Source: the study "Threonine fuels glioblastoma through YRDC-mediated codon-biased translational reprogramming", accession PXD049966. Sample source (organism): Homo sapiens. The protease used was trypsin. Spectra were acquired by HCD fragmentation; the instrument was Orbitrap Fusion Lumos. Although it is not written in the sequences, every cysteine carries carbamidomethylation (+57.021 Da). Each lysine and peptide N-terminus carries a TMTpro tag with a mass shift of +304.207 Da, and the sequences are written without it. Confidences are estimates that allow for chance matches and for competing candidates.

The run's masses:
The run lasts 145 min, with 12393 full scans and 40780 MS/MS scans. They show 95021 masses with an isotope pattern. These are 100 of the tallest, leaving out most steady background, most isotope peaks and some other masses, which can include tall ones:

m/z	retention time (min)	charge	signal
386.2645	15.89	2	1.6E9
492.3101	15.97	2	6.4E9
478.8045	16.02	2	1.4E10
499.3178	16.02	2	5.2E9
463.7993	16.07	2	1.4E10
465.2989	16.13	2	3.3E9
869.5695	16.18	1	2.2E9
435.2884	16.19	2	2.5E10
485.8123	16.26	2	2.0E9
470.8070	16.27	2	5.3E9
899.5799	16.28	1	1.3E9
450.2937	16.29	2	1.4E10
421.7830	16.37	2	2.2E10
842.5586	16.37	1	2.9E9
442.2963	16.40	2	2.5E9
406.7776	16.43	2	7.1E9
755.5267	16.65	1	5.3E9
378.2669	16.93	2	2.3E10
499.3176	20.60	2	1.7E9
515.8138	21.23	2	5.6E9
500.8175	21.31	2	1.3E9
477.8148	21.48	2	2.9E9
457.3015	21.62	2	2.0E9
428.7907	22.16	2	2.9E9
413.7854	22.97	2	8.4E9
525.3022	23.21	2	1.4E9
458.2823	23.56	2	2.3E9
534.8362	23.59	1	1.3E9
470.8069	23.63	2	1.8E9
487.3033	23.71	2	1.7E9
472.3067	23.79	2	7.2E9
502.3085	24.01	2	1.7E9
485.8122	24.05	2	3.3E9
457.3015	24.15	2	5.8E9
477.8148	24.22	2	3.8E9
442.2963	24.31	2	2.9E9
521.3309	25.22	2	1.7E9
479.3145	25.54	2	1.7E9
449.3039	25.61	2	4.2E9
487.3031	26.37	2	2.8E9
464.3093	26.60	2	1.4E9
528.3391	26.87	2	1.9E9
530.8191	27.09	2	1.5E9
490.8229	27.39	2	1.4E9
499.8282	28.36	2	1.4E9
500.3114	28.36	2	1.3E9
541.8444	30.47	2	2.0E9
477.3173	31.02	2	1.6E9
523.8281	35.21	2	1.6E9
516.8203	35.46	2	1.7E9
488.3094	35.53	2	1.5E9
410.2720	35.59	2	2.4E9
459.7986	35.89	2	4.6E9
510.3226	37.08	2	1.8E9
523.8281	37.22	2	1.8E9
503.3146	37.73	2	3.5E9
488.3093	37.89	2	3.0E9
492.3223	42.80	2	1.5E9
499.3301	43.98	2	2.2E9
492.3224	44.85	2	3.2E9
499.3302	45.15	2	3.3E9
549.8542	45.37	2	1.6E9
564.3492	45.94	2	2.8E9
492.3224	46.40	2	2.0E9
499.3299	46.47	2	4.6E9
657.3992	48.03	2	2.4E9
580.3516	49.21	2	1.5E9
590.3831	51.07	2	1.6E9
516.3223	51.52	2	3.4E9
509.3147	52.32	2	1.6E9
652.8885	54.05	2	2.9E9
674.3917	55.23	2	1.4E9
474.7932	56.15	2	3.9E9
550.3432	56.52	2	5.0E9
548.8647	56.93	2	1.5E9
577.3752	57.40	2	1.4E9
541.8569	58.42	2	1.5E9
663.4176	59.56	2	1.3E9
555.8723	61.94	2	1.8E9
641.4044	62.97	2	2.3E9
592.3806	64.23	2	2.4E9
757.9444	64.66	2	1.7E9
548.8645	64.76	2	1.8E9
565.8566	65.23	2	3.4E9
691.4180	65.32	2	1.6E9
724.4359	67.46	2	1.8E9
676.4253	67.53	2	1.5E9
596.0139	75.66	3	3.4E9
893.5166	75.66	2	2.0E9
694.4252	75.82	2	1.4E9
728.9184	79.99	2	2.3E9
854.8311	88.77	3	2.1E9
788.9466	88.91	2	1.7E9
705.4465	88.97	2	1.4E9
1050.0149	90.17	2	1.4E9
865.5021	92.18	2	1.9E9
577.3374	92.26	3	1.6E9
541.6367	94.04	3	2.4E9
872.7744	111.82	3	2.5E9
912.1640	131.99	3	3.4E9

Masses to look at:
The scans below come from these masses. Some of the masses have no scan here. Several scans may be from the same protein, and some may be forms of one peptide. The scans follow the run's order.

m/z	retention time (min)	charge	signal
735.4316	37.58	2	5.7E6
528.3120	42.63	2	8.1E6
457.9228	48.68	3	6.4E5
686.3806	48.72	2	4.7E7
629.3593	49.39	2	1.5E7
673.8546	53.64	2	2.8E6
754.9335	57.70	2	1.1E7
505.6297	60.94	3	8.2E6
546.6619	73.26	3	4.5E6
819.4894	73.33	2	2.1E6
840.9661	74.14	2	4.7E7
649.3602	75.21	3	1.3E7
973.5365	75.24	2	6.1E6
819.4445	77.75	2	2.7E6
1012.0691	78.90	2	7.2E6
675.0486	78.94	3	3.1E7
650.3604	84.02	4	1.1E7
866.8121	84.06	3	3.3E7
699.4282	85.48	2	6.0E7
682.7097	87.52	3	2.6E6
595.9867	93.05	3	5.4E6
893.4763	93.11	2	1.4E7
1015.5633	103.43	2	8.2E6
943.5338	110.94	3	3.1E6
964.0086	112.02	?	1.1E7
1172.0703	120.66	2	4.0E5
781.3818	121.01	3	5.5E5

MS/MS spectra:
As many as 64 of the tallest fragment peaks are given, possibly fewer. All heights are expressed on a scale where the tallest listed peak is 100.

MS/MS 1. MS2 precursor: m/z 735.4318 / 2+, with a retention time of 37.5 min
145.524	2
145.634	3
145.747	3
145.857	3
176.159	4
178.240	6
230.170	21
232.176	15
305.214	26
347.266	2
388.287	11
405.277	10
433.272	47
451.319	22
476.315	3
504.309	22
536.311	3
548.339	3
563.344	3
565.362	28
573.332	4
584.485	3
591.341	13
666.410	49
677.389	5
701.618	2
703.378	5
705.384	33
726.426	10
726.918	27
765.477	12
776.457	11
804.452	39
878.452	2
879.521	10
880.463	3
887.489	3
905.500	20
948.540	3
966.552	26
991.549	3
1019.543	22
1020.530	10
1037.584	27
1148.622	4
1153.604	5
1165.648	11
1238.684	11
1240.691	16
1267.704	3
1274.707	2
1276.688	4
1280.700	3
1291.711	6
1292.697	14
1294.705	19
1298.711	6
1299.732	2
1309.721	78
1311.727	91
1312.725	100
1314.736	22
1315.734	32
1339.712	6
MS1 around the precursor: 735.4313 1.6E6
Proposed peptide: QASNVTNK - 99%
Peak identities: 451.319 is y1 +K | 565.362 is y2 +N | 666.410 is y3 +T | 765.477 is y4 +V | 879.521 is y5 +N | 966.552 is y6 +S | 1037.584 is y7 +A | 433.272 is b1 +Q | 504.309 is b2 +A | 591.341 is b3 +S | 705.384 is b4 +N | 804.452 is b5 +V | 905.500 is b6 +T | 1019.543 is b7 +N | 548.339 is y2-17 | 948.540 is y6-18 | 573.332 is b3-18 | 887.489 is b6-18 | 405.277 is a1 | 476.315 is a2 | 563.344 is a3 | 677.389 is a4 | 776.457 is a5 | 991.549 is a7 | 726.426 is prec-18^2 | 726.918 is prec-17^2 | 305.214 is tag ion

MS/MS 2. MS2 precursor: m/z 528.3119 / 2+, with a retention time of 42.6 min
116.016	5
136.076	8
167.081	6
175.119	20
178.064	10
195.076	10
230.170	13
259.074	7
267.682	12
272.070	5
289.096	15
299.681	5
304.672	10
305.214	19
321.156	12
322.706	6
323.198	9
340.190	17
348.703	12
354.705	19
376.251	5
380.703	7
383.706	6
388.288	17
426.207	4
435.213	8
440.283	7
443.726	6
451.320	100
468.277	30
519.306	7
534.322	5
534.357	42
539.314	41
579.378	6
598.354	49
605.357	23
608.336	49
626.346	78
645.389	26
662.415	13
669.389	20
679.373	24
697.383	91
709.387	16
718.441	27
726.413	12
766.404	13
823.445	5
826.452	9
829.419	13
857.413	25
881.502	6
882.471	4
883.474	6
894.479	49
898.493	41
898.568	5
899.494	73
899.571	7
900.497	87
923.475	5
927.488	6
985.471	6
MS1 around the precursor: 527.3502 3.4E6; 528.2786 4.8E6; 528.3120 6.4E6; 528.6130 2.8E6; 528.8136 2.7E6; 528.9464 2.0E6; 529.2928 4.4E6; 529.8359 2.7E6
Proposed peptide: AASAIYR - 90%
Peak identities: 175.119 is y1 +R | 376.251 is b1 +A | 534.322 is b3 +AS | 605.357 is b4 +A | 718.441 is b5 +I | 881.502 is b6 +Y | 321.156 is y2-17 | 519.306 is prec-18^2 | 136.076 is imm Y | 305.214 is tag ion

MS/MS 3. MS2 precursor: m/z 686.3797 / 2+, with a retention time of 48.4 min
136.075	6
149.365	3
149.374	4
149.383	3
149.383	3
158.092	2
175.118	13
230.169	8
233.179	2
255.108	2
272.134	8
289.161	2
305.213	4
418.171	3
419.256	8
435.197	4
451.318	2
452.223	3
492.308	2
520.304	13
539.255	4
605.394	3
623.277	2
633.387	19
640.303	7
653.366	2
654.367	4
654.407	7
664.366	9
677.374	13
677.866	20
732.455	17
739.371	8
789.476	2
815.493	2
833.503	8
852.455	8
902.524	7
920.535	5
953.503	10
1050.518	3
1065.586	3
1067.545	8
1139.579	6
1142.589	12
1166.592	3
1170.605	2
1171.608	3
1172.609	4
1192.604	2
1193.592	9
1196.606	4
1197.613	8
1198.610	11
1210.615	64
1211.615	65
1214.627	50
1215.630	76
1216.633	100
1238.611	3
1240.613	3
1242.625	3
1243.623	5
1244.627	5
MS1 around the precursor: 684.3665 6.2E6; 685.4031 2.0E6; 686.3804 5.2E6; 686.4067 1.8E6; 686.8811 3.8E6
Proposed peptide: NTIVTSYNR - 99%
Peak identities: 175.118 is y1 +R | 289.161 is y2 +N | 452.223 is y3 +Y | 539.255 is y4 +S | 640.303 is y5 +T | 739.371 is y6 +V | 852.455 is y7 +I | 953.503 is y8 +T | 419.256 is b1 +N | 520.304 is b2 +T | 633.387 is b3 +I | 732.455 is b4 +V | 833.503 is b5 +T | 920.535 is b6 +S | 158.092 is y1-17 | 272.134 is y2-17 | 435.197 is y3-17 | 623.277 is y5-17 | 815.493 is b5-18 | 902.524 is b6-18 | 1065.586 is b7-18 | 492.308 is a2 | 605.394 is a3 | 677.374 is prec-18^2 | 677.866 is prec-17^2 | 136.075 is imm Y | 305.213 is tag ion

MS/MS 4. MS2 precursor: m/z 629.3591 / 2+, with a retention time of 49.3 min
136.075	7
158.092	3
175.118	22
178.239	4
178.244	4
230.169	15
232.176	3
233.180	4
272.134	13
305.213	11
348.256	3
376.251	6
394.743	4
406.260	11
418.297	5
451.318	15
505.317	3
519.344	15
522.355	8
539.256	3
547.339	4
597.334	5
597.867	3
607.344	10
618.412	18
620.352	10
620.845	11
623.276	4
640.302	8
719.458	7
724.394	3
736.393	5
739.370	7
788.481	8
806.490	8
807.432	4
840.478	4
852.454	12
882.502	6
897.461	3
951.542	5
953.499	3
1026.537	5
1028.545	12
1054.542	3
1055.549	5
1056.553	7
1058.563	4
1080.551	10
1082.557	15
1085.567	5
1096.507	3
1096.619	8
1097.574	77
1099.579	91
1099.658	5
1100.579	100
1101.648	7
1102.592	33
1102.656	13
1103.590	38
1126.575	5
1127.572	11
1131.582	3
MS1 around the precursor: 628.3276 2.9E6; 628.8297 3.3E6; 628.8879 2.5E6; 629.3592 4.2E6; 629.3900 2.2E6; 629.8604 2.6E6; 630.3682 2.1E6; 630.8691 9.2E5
Compared with scan 3, this peptide measures about 114.04 Da lighter. Shared peaks include that scan's y1, y4, y5, y6 and y7. Moved by the same mass: scan 3's b2 to 406.260 (b1 here), b3 to 519.344 (b2 here), b4 to 618.412 (b3 here), b5 to 719.458 (b4 here), b6 to 806.490 (b5 here).
Proposed peptide: TIVTSYNR - 99%
Peak identities: 175.118 is y1 +R | 539.256 is y4 +SYN | 640.302 is y5 +T | 739.370 is y6 +V | 852.454 is y7 +I | 406.260 is b1 +T | 519.344 is b2 +I | 618.412 is b3 +V | 719.458 is b4 +T | 806.490 is b5 +S | 158.092 is y1-17 | 272.134 is y2-17 | 623.276 is y5-17 | 788.481 is b5-18 | 951.542 is b6-18 | 620.352 is prec-18^2 | 620.845 is prec-17^2 | 136.075 is imm Y | 305.213 is tag ion

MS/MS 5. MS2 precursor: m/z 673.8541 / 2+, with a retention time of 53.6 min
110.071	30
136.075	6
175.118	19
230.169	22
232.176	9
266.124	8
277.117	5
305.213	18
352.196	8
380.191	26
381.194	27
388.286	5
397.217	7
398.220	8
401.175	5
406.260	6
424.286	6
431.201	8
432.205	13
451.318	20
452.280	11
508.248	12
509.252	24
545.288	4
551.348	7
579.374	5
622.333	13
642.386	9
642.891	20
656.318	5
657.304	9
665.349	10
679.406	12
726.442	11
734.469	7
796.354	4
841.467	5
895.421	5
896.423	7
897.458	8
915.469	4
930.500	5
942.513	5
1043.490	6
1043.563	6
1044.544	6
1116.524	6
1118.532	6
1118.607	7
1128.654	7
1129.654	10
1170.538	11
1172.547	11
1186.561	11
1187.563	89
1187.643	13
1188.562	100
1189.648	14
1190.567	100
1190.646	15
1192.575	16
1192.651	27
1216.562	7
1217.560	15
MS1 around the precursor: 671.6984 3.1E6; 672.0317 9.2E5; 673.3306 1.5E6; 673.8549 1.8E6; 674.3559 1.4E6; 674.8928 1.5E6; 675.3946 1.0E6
Proposed peptide: FVQYSNER - 75%
Peak identities: 175.118 is y1 +R | 796.354 is y6 | 895.421 is y7 +V | 452.280 is b1 +F | 551.348 is b2 +V | 679.406 is b3 +Q | 401.175 is y3-17 | 424.286 is a1 | 136.075 is imm Y | 305.213 is tag ion

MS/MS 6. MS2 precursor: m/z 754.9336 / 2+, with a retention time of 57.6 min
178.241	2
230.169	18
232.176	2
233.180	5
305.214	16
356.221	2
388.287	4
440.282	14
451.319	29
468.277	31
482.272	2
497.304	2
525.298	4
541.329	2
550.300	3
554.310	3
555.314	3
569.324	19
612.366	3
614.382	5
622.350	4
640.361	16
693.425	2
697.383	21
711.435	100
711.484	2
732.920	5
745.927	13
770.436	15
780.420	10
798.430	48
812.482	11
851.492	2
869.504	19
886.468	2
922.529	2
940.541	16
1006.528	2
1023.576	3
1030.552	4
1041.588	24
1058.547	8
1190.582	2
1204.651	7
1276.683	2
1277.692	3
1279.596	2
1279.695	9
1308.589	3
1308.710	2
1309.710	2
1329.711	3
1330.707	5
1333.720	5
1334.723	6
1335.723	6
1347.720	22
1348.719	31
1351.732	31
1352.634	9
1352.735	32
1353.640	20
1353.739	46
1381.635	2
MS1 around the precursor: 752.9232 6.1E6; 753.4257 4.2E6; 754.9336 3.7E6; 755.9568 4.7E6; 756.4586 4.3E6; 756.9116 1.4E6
Proposed peptide: YTAGTPYK - 99%
Peak identities: 451.319 is y1 +K | 614.382 is y2 +Y | 711.435 is y3 +P | 812.482 is y4 +T | 869.504 is y5 +G | 940.541 is y6 +A | 1041.588 is y7 +T | 468.277 is b1 +Y | 569.324 is b2 +T | 640.361 is b3 +A | 697.383 is b4 +G | 798.430 is b5 +T | 1058.547 is b7 +PY | 693.425 is y3-18 | 851.492 is y5-18 | 922.529 is y6-18 | 1023.576 is y7-18 | 622.350 is b3-18 | 780.420 is b5-18 | 440.282 is a1 | 541.329 is a2 | 612.366 is a3 | 770.436 is a5 | 1030.552 is a7 | 745.927 is prec-18^2 | 305.214 is tag ion

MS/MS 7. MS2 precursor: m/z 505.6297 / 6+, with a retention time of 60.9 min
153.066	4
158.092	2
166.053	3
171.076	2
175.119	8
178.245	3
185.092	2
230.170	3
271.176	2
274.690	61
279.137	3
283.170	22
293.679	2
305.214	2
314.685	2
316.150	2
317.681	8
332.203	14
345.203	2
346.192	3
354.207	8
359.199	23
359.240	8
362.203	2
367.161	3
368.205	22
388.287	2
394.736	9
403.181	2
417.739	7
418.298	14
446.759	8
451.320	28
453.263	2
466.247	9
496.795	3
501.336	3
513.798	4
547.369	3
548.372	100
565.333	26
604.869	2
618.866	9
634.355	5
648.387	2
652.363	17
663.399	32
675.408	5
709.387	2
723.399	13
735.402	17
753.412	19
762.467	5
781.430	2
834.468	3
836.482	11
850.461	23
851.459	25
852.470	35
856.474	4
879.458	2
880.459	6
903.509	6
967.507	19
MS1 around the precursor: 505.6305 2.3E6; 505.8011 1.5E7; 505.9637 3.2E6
Proposed peptide: not identified

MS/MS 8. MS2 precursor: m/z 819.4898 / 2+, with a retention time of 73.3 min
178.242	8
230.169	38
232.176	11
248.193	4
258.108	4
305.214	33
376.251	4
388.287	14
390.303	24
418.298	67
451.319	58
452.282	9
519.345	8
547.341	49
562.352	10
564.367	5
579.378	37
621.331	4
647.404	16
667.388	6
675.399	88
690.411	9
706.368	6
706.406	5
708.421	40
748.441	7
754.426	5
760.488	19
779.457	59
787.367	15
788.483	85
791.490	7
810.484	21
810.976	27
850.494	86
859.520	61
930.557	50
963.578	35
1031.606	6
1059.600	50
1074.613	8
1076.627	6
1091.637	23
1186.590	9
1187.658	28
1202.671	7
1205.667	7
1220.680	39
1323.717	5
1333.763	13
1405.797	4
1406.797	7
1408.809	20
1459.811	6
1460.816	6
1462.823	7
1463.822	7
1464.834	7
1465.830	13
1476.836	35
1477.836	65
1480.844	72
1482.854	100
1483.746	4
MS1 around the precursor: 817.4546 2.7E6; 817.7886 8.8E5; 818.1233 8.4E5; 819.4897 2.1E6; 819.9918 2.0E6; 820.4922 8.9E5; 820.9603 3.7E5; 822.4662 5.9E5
Proposed peptide: LEQIAAEQK - 99%
Peak identities: 451.319 is y1 +K | 579.378 is y2 +Q | 708.421 is y3 +E | 779.457 is y4 +A | 850.494 is y5 +A | 963.578 is y6 +I | 1091.637 is y7 +Q | 1220.680 is y8 +E | 418.298 is b1 +L | 547.341 is b2 +E | 675.399 is b3 +Q | 788.483 is b4 +I | 859.520 is b5 +A | 930.557 is b6 +A | 1059.600 is b7 +E | 1187.658 is b8 +Q | 562.352 is y2-17 | 690.411 is y3-18 | 1074.613 is y7-17 | 1202.671 is y8-18 | 390.303 is a1 | 519.345 is a2 | 647.404 is a3 | 760.488 is a4 | 1031.606 is a7 | 810.484 is prec-18^2 | 810.976 is prec-17^2 | 258.108 is int. EQ | 305.214 is tag ion

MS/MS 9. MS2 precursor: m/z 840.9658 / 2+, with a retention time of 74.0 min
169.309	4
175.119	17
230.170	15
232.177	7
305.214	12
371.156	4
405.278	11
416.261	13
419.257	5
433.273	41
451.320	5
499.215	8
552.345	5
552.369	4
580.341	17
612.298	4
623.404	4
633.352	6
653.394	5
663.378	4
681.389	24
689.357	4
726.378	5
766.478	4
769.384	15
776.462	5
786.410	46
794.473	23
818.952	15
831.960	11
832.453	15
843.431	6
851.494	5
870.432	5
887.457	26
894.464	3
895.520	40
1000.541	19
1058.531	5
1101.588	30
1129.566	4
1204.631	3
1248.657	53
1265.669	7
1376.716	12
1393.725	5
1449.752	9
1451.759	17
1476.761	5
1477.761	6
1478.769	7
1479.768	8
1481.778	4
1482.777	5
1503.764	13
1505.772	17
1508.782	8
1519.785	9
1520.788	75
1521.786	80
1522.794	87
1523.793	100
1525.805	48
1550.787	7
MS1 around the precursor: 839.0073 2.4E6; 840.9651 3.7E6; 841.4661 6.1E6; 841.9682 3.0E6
Proposed peptide: QFTITPGSEQIR - 99%
Peak identities: 175.119 is y1 +R | 416.261 is y3 +QI | 689.357 is y6 +GSE | 786.410 is y7 +P | 887.457 is y8 +T | 1000.541 is y9 +I | 1101.588 is y10 +T | 1248.657 is y11 +F | 433.273 is b1 +Q | 580.341 is b2 +F | 681.389 is b3 +T | 794.473 is b4 +I | 895.520 is b5 +T | 1265.669 is b9 | 1393.725 is b10 +Q | 769.384 is y7-17 | 870.432 is y8-17 | 663.378 is b3-18 | 776.462 is b4-18 | 405.278 is a1 | 552.345 is a2 | 653.394 is a3 | 766.478 is a4 | 831.960 is prec-18^2 | 832.453 is prec-17^2 | 371.156 is int. PGSE | 499.215 is int. PGSEQ | 612.298 is int. PGSEQI | 305.214 is tag ion

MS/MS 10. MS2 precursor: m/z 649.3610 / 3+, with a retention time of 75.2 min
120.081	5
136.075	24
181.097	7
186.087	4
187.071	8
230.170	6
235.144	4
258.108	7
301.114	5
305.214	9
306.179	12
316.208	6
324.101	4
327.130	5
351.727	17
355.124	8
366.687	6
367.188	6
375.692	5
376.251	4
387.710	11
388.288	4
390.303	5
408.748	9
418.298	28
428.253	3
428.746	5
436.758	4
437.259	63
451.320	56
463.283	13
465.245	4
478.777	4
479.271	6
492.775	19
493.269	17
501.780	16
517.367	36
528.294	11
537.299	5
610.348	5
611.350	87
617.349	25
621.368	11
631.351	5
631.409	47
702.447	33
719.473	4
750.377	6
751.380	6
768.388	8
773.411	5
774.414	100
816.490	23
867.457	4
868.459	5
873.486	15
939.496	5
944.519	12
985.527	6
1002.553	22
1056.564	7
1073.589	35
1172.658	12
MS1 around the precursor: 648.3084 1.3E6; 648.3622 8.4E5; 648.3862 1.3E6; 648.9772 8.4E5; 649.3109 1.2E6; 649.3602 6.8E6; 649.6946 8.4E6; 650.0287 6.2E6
Proposed peptide: LVNANGEAVYCK - 99%
Peak identities: 451.320 is y1 +K | 611.350 is y2 +C | 306.179 is y2^2 | 774.414 is y3 +Y | 387.710 is y3^2 | 873.486 is y4 +V | 944.519 is y5 +A | 418.298 is b1 +L | 517.367 is b2 +V | 631.409 is b3 +N | 702.447 is b4 +A | 816.490 is b5 +N | 1002.553 is b7 +GE | 1073.589 is b8 +A | 1172.658 is b9 +V | 985.527 is b7-17 | 1056.564 is b8-17 | 390.303 is a1 | 186.087 is int. NA | 187.071 is int. GE | 258.108 is int. GEA | 301.114 is int. NGE | 324.101 is int. YC | 136.075 is imm Y | 305.214 is tag ion

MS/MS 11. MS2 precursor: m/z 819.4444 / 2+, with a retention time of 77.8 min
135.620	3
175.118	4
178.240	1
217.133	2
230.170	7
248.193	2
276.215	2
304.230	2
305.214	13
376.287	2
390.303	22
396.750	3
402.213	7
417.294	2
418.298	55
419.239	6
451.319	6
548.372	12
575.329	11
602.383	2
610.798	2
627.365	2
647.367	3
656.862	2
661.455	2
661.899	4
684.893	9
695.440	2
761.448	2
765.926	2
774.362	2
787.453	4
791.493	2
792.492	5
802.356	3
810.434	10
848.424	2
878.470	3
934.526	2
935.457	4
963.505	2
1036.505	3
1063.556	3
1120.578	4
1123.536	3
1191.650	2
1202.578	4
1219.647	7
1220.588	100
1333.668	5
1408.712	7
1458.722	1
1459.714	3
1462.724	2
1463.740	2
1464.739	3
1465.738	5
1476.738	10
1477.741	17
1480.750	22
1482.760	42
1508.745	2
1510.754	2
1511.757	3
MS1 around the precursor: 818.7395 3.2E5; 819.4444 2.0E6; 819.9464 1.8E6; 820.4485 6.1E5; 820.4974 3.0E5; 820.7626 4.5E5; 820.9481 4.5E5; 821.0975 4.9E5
Proposed peptide: LPSTSGSEGVPFR - 99%
Peak identities: 175.118 is y1 +R | 419.239 is y3 +PF | 575.329 is y5 +GV | 848.424 is y8 +GSE | 935.457 is y9 +S | 1036.505 is y10 +T | 1123.536 is y11 +S | 1220.588 is y12 +P | 610.798 is y12^2 | 418.298 is b1 +L | 602.383 is b3 +PS | 1063.556 is b8 | 1120.578 is b9 +G | 1219.647 is b10 +V | 402.213 is y3-17 | 1202.578 is y12-18 | 390.303 is a1 | 1191.650 is a10 | 810.434 is prec-18^2 | 305.214 is tag ion

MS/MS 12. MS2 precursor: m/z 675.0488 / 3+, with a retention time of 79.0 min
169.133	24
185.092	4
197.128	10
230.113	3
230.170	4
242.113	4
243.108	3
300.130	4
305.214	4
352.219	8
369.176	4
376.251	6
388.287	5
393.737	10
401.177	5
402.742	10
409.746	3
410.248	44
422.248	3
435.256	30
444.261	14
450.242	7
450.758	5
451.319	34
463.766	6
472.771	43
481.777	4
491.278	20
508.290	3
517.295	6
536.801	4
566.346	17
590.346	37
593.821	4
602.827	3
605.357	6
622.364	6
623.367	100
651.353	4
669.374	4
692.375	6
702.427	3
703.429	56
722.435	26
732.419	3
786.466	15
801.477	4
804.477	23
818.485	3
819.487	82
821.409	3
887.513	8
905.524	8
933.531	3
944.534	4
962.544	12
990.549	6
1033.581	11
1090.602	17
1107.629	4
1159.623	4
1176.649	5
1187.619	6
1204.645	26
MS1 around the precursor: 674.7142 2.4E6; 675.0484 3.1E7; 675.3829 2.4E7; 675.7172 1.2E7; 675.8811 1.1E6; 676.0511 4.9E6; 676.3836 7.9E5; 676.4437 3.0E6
Proposed peptide: ADVLTTGAGNPVGDK - 99%
Peak identities: 451.319 is y1 +K | 566.346 is y2 +D | 623.367 is y3 +G | 722.435 is y4 +V | 819.487 is y5 +P | 410.248 is y5^2 | 933.531 is y6 +N | 990.549 is y7 +G | 376.251 is b1 +A | 491.278 is b2 +D | 590.346 is b3 +V | 703.429 is b4 +L | 804.477 is b5 +T | 905.524 is b6 +T | 962.544 is b7 +G | 1033.581 is b8 +A | 1090.602 is b9 +G | 1204.645 is b10 +N | 605.357 is y3-18 | 801.477 is y5-18 | 786.466 is b5-18 | 887.513 is b6-18 | 944.534 is b7-18 | 1187.619 is b10-17 | 1176.649 is a10 | 669.374 is prec-17^3 | 169.133 is int. PV-28 | 197.128 is int. PV | 230.113 is int. TGA | 243.108 is int. AGN | 300.130 is int. GAGN | 369.176 is int. PVGD | 305.214 is tag ion

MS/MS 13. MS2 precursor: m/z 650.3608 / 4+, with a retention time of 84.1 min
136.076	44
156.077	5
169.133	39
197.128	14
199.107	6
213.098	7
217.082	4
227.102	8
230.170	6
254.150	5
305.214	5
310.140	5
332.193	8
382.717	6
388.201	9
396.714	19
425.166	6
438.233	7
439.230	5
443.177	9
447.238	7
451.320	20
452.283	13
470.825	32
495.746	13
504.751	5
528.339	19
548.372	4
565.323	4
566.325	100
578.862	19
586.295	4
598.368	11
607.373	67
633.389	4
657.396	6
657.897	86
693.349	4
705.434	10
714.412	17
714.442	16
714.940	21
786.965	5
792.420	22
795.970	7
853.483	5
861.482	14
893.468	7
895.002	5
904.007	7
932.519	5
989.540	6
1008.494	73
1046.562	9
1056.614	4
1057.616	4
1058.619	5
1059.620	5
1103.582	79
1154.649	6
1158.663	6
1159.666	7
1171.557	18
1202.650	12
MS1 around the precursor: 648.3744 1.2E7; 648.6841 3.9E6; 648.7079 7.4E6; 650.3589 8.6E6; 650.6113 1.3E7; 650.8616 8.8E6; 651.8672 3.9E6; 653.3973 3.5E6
Proposed peptide: FNPETDYLTGTDGKK - 99%
Peak identities: 451.320 is y1 +K | 470.825 is y3^2 +GK | 528.339 is y4^2 +D | 578.862 is y5^2 +T | 607.373 is y6^2 +G | 657.897 is y7^2 +T | 714.442 is y8^2 +L | 795.970 is y9^2 +Y | 853.483 is y10^2 +D | 904.007 is y11^2 +T | 452.283 is b1 +F | 566.325 is b2 +N | 792.420 is b4 +PE | 893.468 is b5 +T | 1008.494 is b6 +D | 1171.557 is b7 +Y | 598.368 is y6-18^2 | 705.434 is y8-18^2 | 786.965 is y9-18^2 | 895.002 is y11-18^2 | 199.107 is int. PE-28 | 217.082 is int. TD | 227.102 is int. PE | 443.177 is int. PETD | 136.076 is imm Y | 305.214 is tag ion | 714.940 is y8^2+i

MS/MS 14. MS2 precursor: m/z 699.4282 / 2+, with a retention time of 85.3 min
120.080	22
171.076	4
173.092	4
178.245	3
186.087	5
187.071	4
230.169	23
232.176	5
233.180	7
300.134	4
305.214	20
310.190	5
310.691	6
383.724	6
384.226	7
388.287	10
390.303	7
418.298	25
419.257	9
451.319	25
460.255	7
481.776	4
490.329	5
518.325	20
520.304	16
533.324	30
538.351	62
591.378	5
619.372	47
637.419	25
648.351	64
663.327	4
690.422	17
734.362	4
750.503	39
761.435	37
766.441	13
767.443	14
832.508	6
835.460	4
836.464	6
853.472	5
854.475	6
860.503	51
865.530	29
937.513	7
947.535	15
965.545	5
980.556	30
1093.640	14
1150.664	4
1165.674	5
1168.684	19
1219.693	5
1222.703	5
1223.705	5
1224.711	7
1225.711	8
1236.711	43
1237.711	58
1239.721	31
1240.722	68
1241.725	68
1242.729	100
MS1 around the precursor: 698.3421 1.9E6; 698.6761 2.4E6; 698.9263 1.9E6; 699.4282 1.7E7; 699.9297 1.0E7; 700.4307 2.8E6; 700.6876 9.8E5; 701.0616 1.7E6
Proposed peptide: LDDLVSK - 99%
Peak identities: 451.319 is y1 +K | 538.351 is y2 +S | 637.419 is y3 +V | 750.503 is y4 +L | 865.530 is y5 +D | 980.556 is y6 +D | 418.298 is b1 +L | 533.324 is b2 +D | 648.351 is b3 +D | 761.435 is b4 +L | 860.503 is b5 +V | 947.535 is b6 +S | 481.776 is y6-18^2 | 390.303 is a1 | 832.508 is a5 | 690.422 is prec-18^2 | 305.214 is tag ion

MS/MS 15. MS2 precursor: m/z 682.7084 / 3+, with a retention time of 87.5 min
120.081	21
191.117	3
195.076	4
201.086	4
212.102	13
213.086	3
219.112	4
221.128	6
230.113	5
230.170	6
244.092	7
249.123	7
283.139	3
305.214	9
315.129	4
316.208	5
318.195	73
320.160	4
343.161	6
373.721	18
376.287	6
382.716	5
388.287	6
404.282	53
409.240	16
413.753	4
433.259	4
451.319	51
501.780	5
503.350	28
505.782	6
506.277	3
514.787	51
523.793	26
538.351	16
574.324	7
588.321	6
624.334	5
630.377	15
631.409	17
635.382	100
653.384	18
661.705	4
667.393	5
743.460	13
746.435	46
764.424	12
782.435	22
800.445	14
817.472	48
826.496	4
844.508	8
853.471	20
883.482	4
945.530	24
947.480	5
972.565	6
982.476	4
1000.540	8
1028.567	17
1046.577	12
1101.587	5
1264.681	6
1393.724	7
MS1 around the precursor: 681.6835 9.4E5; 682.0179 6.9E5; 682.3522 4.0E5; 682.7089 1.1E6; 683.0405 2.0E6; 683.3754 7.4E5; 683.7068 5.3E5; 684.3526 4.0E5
Proposed peptide: VVQDAQTFAEW(ox)K - 90%
Peak identities: 451.319 is y1 +K | 782.435 is y3 +EW(ox) | 853.471 is y4 +A | 1000.540 is y5 +F | 1101.587 is y6 +T | 404.282 is b1 +V | 503.350 is b2 +V | 631.409 is b3 +Q | 746.435 is b4 +D | 817.472 is b5 +A | 945.530 is b6 +Q | 1046.577 is b7 +T | 1264.681 is b9 +FA | 1393.724 is b10 +E | 635.382 is y2-18 | 764.424 is y3-18 | 382.716 is y3-18^2 | 800.445 is b5-17 | 1028.567 is b7-18 | 376.287 is a1 | 191.117 is int. FA-28 | 201.086 is int. AE | 212.102 is int. QT-18 | 219.112 is int. FA | 221.128 is int. TF-28 | 230.113 is int. QT | 244.092 is int. QD | 249.123 is int. TF | 315.129 is int. QDA | 320.160 is int. TFA | 343.161 is int. VQD | 120.081 is imm F | 305.214 is tag ion

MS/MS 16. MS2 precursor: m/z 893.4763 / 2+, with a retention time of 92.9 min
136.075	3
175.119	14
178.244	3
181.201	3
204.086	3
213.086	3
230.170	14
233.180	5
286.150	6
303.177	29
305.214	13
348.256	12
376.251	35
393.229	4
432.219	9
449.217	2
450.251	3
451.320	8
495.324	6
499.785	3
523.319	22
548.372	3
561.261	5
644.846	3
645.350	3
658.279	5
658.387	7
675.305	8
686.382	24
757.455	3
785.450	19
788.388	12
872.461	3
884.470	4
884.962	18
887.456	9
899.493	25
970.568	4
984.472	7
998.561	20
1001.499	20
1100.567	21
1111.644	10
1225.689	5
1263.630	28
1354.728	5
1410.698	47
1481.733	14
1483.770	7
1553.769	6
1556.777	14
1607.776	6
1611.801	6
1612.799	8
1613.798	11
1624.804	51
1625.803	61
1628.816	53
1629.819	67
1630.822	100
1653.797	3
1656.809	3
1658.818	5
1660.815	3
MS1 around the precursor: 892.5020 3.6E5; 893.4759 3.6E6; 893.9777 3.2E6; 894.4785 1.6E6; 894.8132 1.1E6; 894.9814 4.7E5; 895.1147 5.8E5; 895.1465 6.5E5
Proposed peptide: AFYVNVLNEEQR - 99%
Peak identities: 175.119 is y1 +R | 303.177 is y2 +Q | 432.219 is y3 +E | 561.261 is y4 +E | 675.305 is y5 +N | 788.388 is y6 +L | 887.456 is y7 +V | 1001.499 is y8 +N | 1100.567 is y9 +V | 1263.630 is y10 +Y | 1410.698 is y11 +F | 376.251 is b1 +A | 523.319 is b2 +F | 686.382 is b3 +Y | 785.450 is b4 +V | 899.493 is b5 +N | 998.561 is b6 +V | 1111.644 is b7 +L | 1225.689 is b8 +N | 1354.728 is b9 +E | 1483.770 is b10 +E | 286.150 is y2-17 | 658.279 is y5-17 | 984.472 is y8-17 | 348.256 is a1 | 495.324 is a2 | 658.387 is a3 | 757.455 is a4 | 970.568 is a6 | 884.470 is prec-18^2 | 884.962 is prec-17^2 | 136.075 is imm Y | 305.214 is tag ion

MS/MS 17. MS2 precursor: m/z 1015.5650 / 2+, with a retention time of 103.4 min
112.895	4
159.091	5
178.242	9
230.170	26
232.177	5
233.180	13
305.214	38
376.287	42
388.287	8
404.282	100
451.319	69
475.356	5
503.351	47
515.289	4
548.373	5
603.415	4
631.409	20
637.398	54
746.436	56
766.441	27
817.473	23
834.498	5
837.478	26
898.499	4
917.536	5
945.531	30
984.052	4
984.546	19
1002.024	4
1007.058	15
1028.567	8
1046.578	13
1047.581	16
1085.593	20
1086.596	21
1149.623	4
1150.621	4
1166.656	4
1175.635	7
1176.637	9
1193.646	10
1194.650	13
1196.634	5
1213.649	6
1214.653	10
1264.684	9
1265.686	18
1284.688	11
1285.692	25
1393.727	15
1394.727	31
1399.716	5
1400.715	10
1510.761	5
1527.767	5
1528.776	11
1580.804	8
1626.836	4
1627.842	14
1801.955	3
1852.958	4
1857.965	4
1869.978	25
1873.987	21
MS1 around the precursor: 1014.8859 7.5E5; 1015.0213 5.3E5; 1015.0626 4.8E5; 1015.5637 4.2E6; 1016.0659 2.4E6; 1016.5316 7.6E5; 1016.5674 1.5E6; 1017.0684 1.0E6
Relative to scan 15, this peptide measures about 15.99 Da lighter. Recurring here: that scan's b3, b4, b5, b6, b7, b9, b10 and y1. Moved by the same mass: that scan's y3 to 766.441, y4 to 837.478, y5 to 984.546, y6 to 1085.593.
Proposed peptide: VVQDAQTFAEWK - 99%
Peak identities: 451.319 is y1 +K | 637.398 is y2 +W | 766.441 is y3 +E | 837.478 is y4 +A | 984.546 is y5 +F | 1085.593 is y6 +T | 1213.649 is y7 +Q | 1284.688 is y8 +A | 1399.716 is y9 +D | 1527.767 is y10 +Q | 1626.836 is y11 +V | 404.282 is b1 +V | 503.351 is b2 +V | 631.409 is b3 +Q | 746.436 is b4 +D | 817.473 is b5 +A | 945.531 is b6 +Q | 1046.578 is b7 +T | 1193.646 is b8 +F | 1264.684 is b9 +A | 1393.727 is b10 +E | 1196.634 is y7-17 | 1510.761 is y10-17 | 1028.567 is b7-18 | 1175.635 is b8-18 | 376.287 is a1 | 475.356 is a2 | 603.415 is a3 | 917.536 is a6 | 1007.058 is prec-17^2 | 159.091 is imm W | 305.214 is tag ion | 1047.581 is b7+i | 1086.596 is y6+i | 1176.637 is b8-18+i | 1194.650 is b8+i

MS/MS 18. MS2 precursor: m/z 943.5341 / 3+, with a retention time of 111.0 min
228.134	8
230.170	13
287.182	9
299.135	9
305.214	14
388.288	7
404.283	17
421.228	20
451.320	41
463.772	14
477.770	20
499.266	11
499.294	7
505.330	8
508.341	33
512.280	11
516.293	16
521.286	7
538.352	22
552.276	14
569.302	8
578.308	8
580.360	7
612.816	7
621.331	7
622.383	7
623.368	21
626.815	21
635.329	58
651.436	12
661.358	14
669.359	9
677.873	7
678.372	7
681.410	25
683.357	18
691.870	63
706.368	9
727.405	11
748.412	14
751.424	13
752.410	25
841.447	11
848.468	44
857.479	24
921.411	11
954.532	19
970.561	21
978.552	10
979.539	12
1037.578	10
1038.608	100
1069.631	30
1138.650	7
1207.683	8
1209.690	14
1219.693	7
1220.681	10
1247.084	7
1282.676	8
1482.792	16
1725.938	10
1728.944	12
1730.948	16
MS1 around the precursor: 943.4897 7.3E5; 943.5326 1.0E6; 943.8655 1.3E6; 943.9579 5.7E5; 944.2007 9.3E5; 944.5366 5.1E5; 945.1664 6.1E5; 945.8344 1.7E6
Proposed peptide: GHLDNISNNLLIGAINIEN(deam)GK - 50% or GHLDNISNNLLIGAINIENGK selected as M+1 - 40%
Peak identities (first sequence): 451.320 is y1 +K | 508.341 is y2 +G | 623.368 is y3 +N(deam) | 752.410 is y4 +E | 979.539 is y6 +NI | 1220.681 is y9 +GAI | 499.294 is b2 +GH | 727.405 is b4 +LD | 841.447 is b5 +N | 421.228 is b5^2 | 954.532 is b6 +I | 477.770 is b6^2 | 521.286 is b7^2 +S | 578.308 is b8^2 +N | 635.329 is b9^2 +N | 691.870 is b10^2 +L | 748.412 is b11^2 +L | 848.468 is y5-17 | 512.280 is b7-18^2 | 569.302 is b8-18^2 | 626.815 is b9-17^2 | 683.357 is b10-17^2 | 228.134 is int. NI | 305.214 is tag ion

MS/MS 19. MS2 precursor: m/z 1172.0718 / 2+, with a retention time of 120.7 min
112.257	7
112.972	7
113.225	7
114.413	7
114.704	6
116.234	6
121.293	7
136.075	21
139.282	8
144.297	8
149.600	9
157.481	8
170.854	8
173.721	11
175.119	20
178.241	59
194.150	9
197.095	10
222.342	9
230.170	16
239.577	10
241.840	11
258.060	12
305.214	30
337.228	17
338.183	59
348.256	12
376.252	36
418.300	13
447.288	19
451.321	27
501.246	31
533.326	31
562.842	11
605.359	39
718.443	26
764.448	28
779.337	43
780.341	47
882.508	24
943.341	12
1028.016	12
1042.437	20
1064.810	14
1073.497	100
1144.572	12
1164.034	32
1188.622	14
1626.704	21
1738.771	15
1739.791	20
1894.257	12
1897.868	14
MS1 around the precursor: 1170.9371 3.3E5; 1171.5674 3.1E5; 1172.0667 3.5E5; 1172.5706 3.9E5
Proposed peptide: AASAIYSGYIFDYDYYR selected as M+1 - 99%
Peak identities: 175.119 is y1 +R | 338.183 is y2 +Y | 501.246 is y3 +Y | 779.337 is y5 +YD | 376.252 is b1 +A | 447.288 is b2 +A | 605.359 is b4 +SA | 718.443 is b5 +I | 1188.622 is b9 | 348.256 is a1 | 136.075 is imm Y | 305.214 is tag ion | 780.341 is y5+i

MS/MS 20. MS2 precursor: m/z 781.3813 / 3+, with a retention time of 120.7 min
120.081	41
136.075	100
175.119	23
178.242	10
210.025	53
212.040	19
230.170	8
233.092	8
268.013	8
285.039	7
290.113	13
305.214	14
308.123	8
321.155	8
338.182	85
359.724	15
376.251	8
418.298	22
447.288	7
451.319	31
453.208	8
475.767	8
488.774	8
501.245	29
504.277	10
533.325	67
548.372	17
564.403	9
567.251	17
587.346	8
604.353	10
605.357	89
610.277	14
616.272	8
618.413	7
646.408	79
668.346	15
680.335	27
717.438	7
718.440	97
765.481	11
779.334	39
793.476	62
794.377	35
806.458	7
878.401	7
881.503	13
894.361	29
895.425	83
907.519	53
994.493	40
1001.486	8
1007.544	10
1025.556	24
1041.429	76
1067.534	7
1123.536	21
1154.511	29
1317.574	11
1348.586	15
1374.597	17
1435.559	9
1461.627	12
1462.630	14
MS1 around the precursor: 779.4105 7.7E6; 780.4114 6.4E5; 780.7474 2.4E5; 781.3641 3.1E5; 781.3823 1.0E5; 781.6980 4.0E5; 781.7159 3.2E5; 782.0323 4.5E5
Proposed peptide: AASAIYSGYIFDYDYYR - 99%
Peak identities: 175.119 is y1 +R | 338.182 is y2 +Y | 501.245 is y3 +Y | 616.272 is y4 +D | 779.334 is y5 +Y | 894.361 is y6 +D | 1041.429 is y7 +F | 1154.511 is y8 +I | 1317.574 is y9 +Y | 1374.597 is y10 +G | 1461.627 is y11 +S | 376.251 is b1 +A | 447.288 is b2 +A | 605.357 is b4 +SA | 718.440 is b5 +I | 881.503 is b6 +Y | 1025.556 is b8 +SG | 321.155 is y2-17 | 587.346 is b4-18 | 1007.544 is b8-18 | 290.113 is int. YSG-18 | 308.123 is int. YSG | 120.081 is imm F | 136.075 is imm Y | 305.214 is tag ion | 1462.630 is y11+i

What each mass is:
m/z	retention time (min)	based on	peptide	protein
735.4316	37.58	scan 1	QASNVTNK	RALY
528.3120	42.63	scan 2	AASAIYR	a variant or close relative of RALY
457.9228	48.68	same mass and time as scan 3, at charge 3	NTIVTSYNR	ACO2
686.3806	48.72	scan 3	NTIVTSYNR	ACO2
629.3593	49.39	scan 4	TIVTSYNR	ACO2
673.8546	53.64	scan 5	FVQYSNER (uncertain)	RALY, if the peptide is right
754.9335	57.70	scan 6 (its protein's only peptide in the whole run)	YTAGTPYK	FAM168A (rests on one peptide)
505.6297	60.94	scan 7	unknown	-
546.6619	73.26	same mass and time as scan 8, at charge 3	LEQIAAEQK	RALY
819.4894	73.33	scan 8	LEQIAAEQK	RALY
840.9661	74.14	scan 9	QFTITPGSEQIR	ACO2
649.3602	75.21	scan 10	LVNANGEAVYCK	CAT
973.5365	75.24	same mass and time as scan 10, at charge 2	LVNANGEAVYCK	CAT
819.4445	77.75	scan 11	LPSTSGSEGVPFR	EPHA2
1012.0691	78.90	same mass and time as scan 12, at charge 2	ADVLTTGAGNPVGDK	CAT
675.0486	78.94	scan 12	ADVLTTGAGNPVGDK	CAT
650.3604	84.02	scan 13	FNPETDYLTGTDGKK	ACO2
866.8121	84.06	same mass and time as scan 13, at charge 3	FNPETDYLTGTDGKK	ACO2
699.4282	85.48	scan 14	LDDLVSK	YKT6
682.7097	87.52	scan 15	VVQDAQTFAEW(ox)K	NAGA
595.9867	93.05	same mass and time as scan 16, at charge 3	AFYVNVLNEEQR	CAT
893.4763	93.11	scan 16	AFYVNVLNEEQR	CAT
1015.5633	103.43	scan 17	VVQDAQTFAEWK	NAGA
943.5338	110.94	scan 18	GHLDNISNNLLIGAINIEN(deam)GK (uncertain)	ACO2
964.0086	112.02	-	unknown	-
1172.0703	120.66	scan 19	AASAIYSGYIFDYDYYR selected as M+1	RALY
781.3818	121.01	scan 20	AASAIYSGYIFDYDYYR	RALY

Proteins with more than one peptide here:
- Scans 1, 2, 8, 19 and 20: 4 peptides of RNA-binding protein Raly (RALY, Q9UKM9) or of its close relatives. Scan 5 may belong here too.
- Scans 3, 4, 9, 13 and 18: 5 peptides of Aconitate hydratase, mitochondrial (ACO2, Q99798). These scans cover residues 413-424, 466-474, 507-521 and 608-628 of its 780 residues.
- Scans 10, 12 and 16: 3 peptides of Catalase (CAT, P04040). These scans cover residues 24-38, 222-233 and 445-456 of its 527 residues.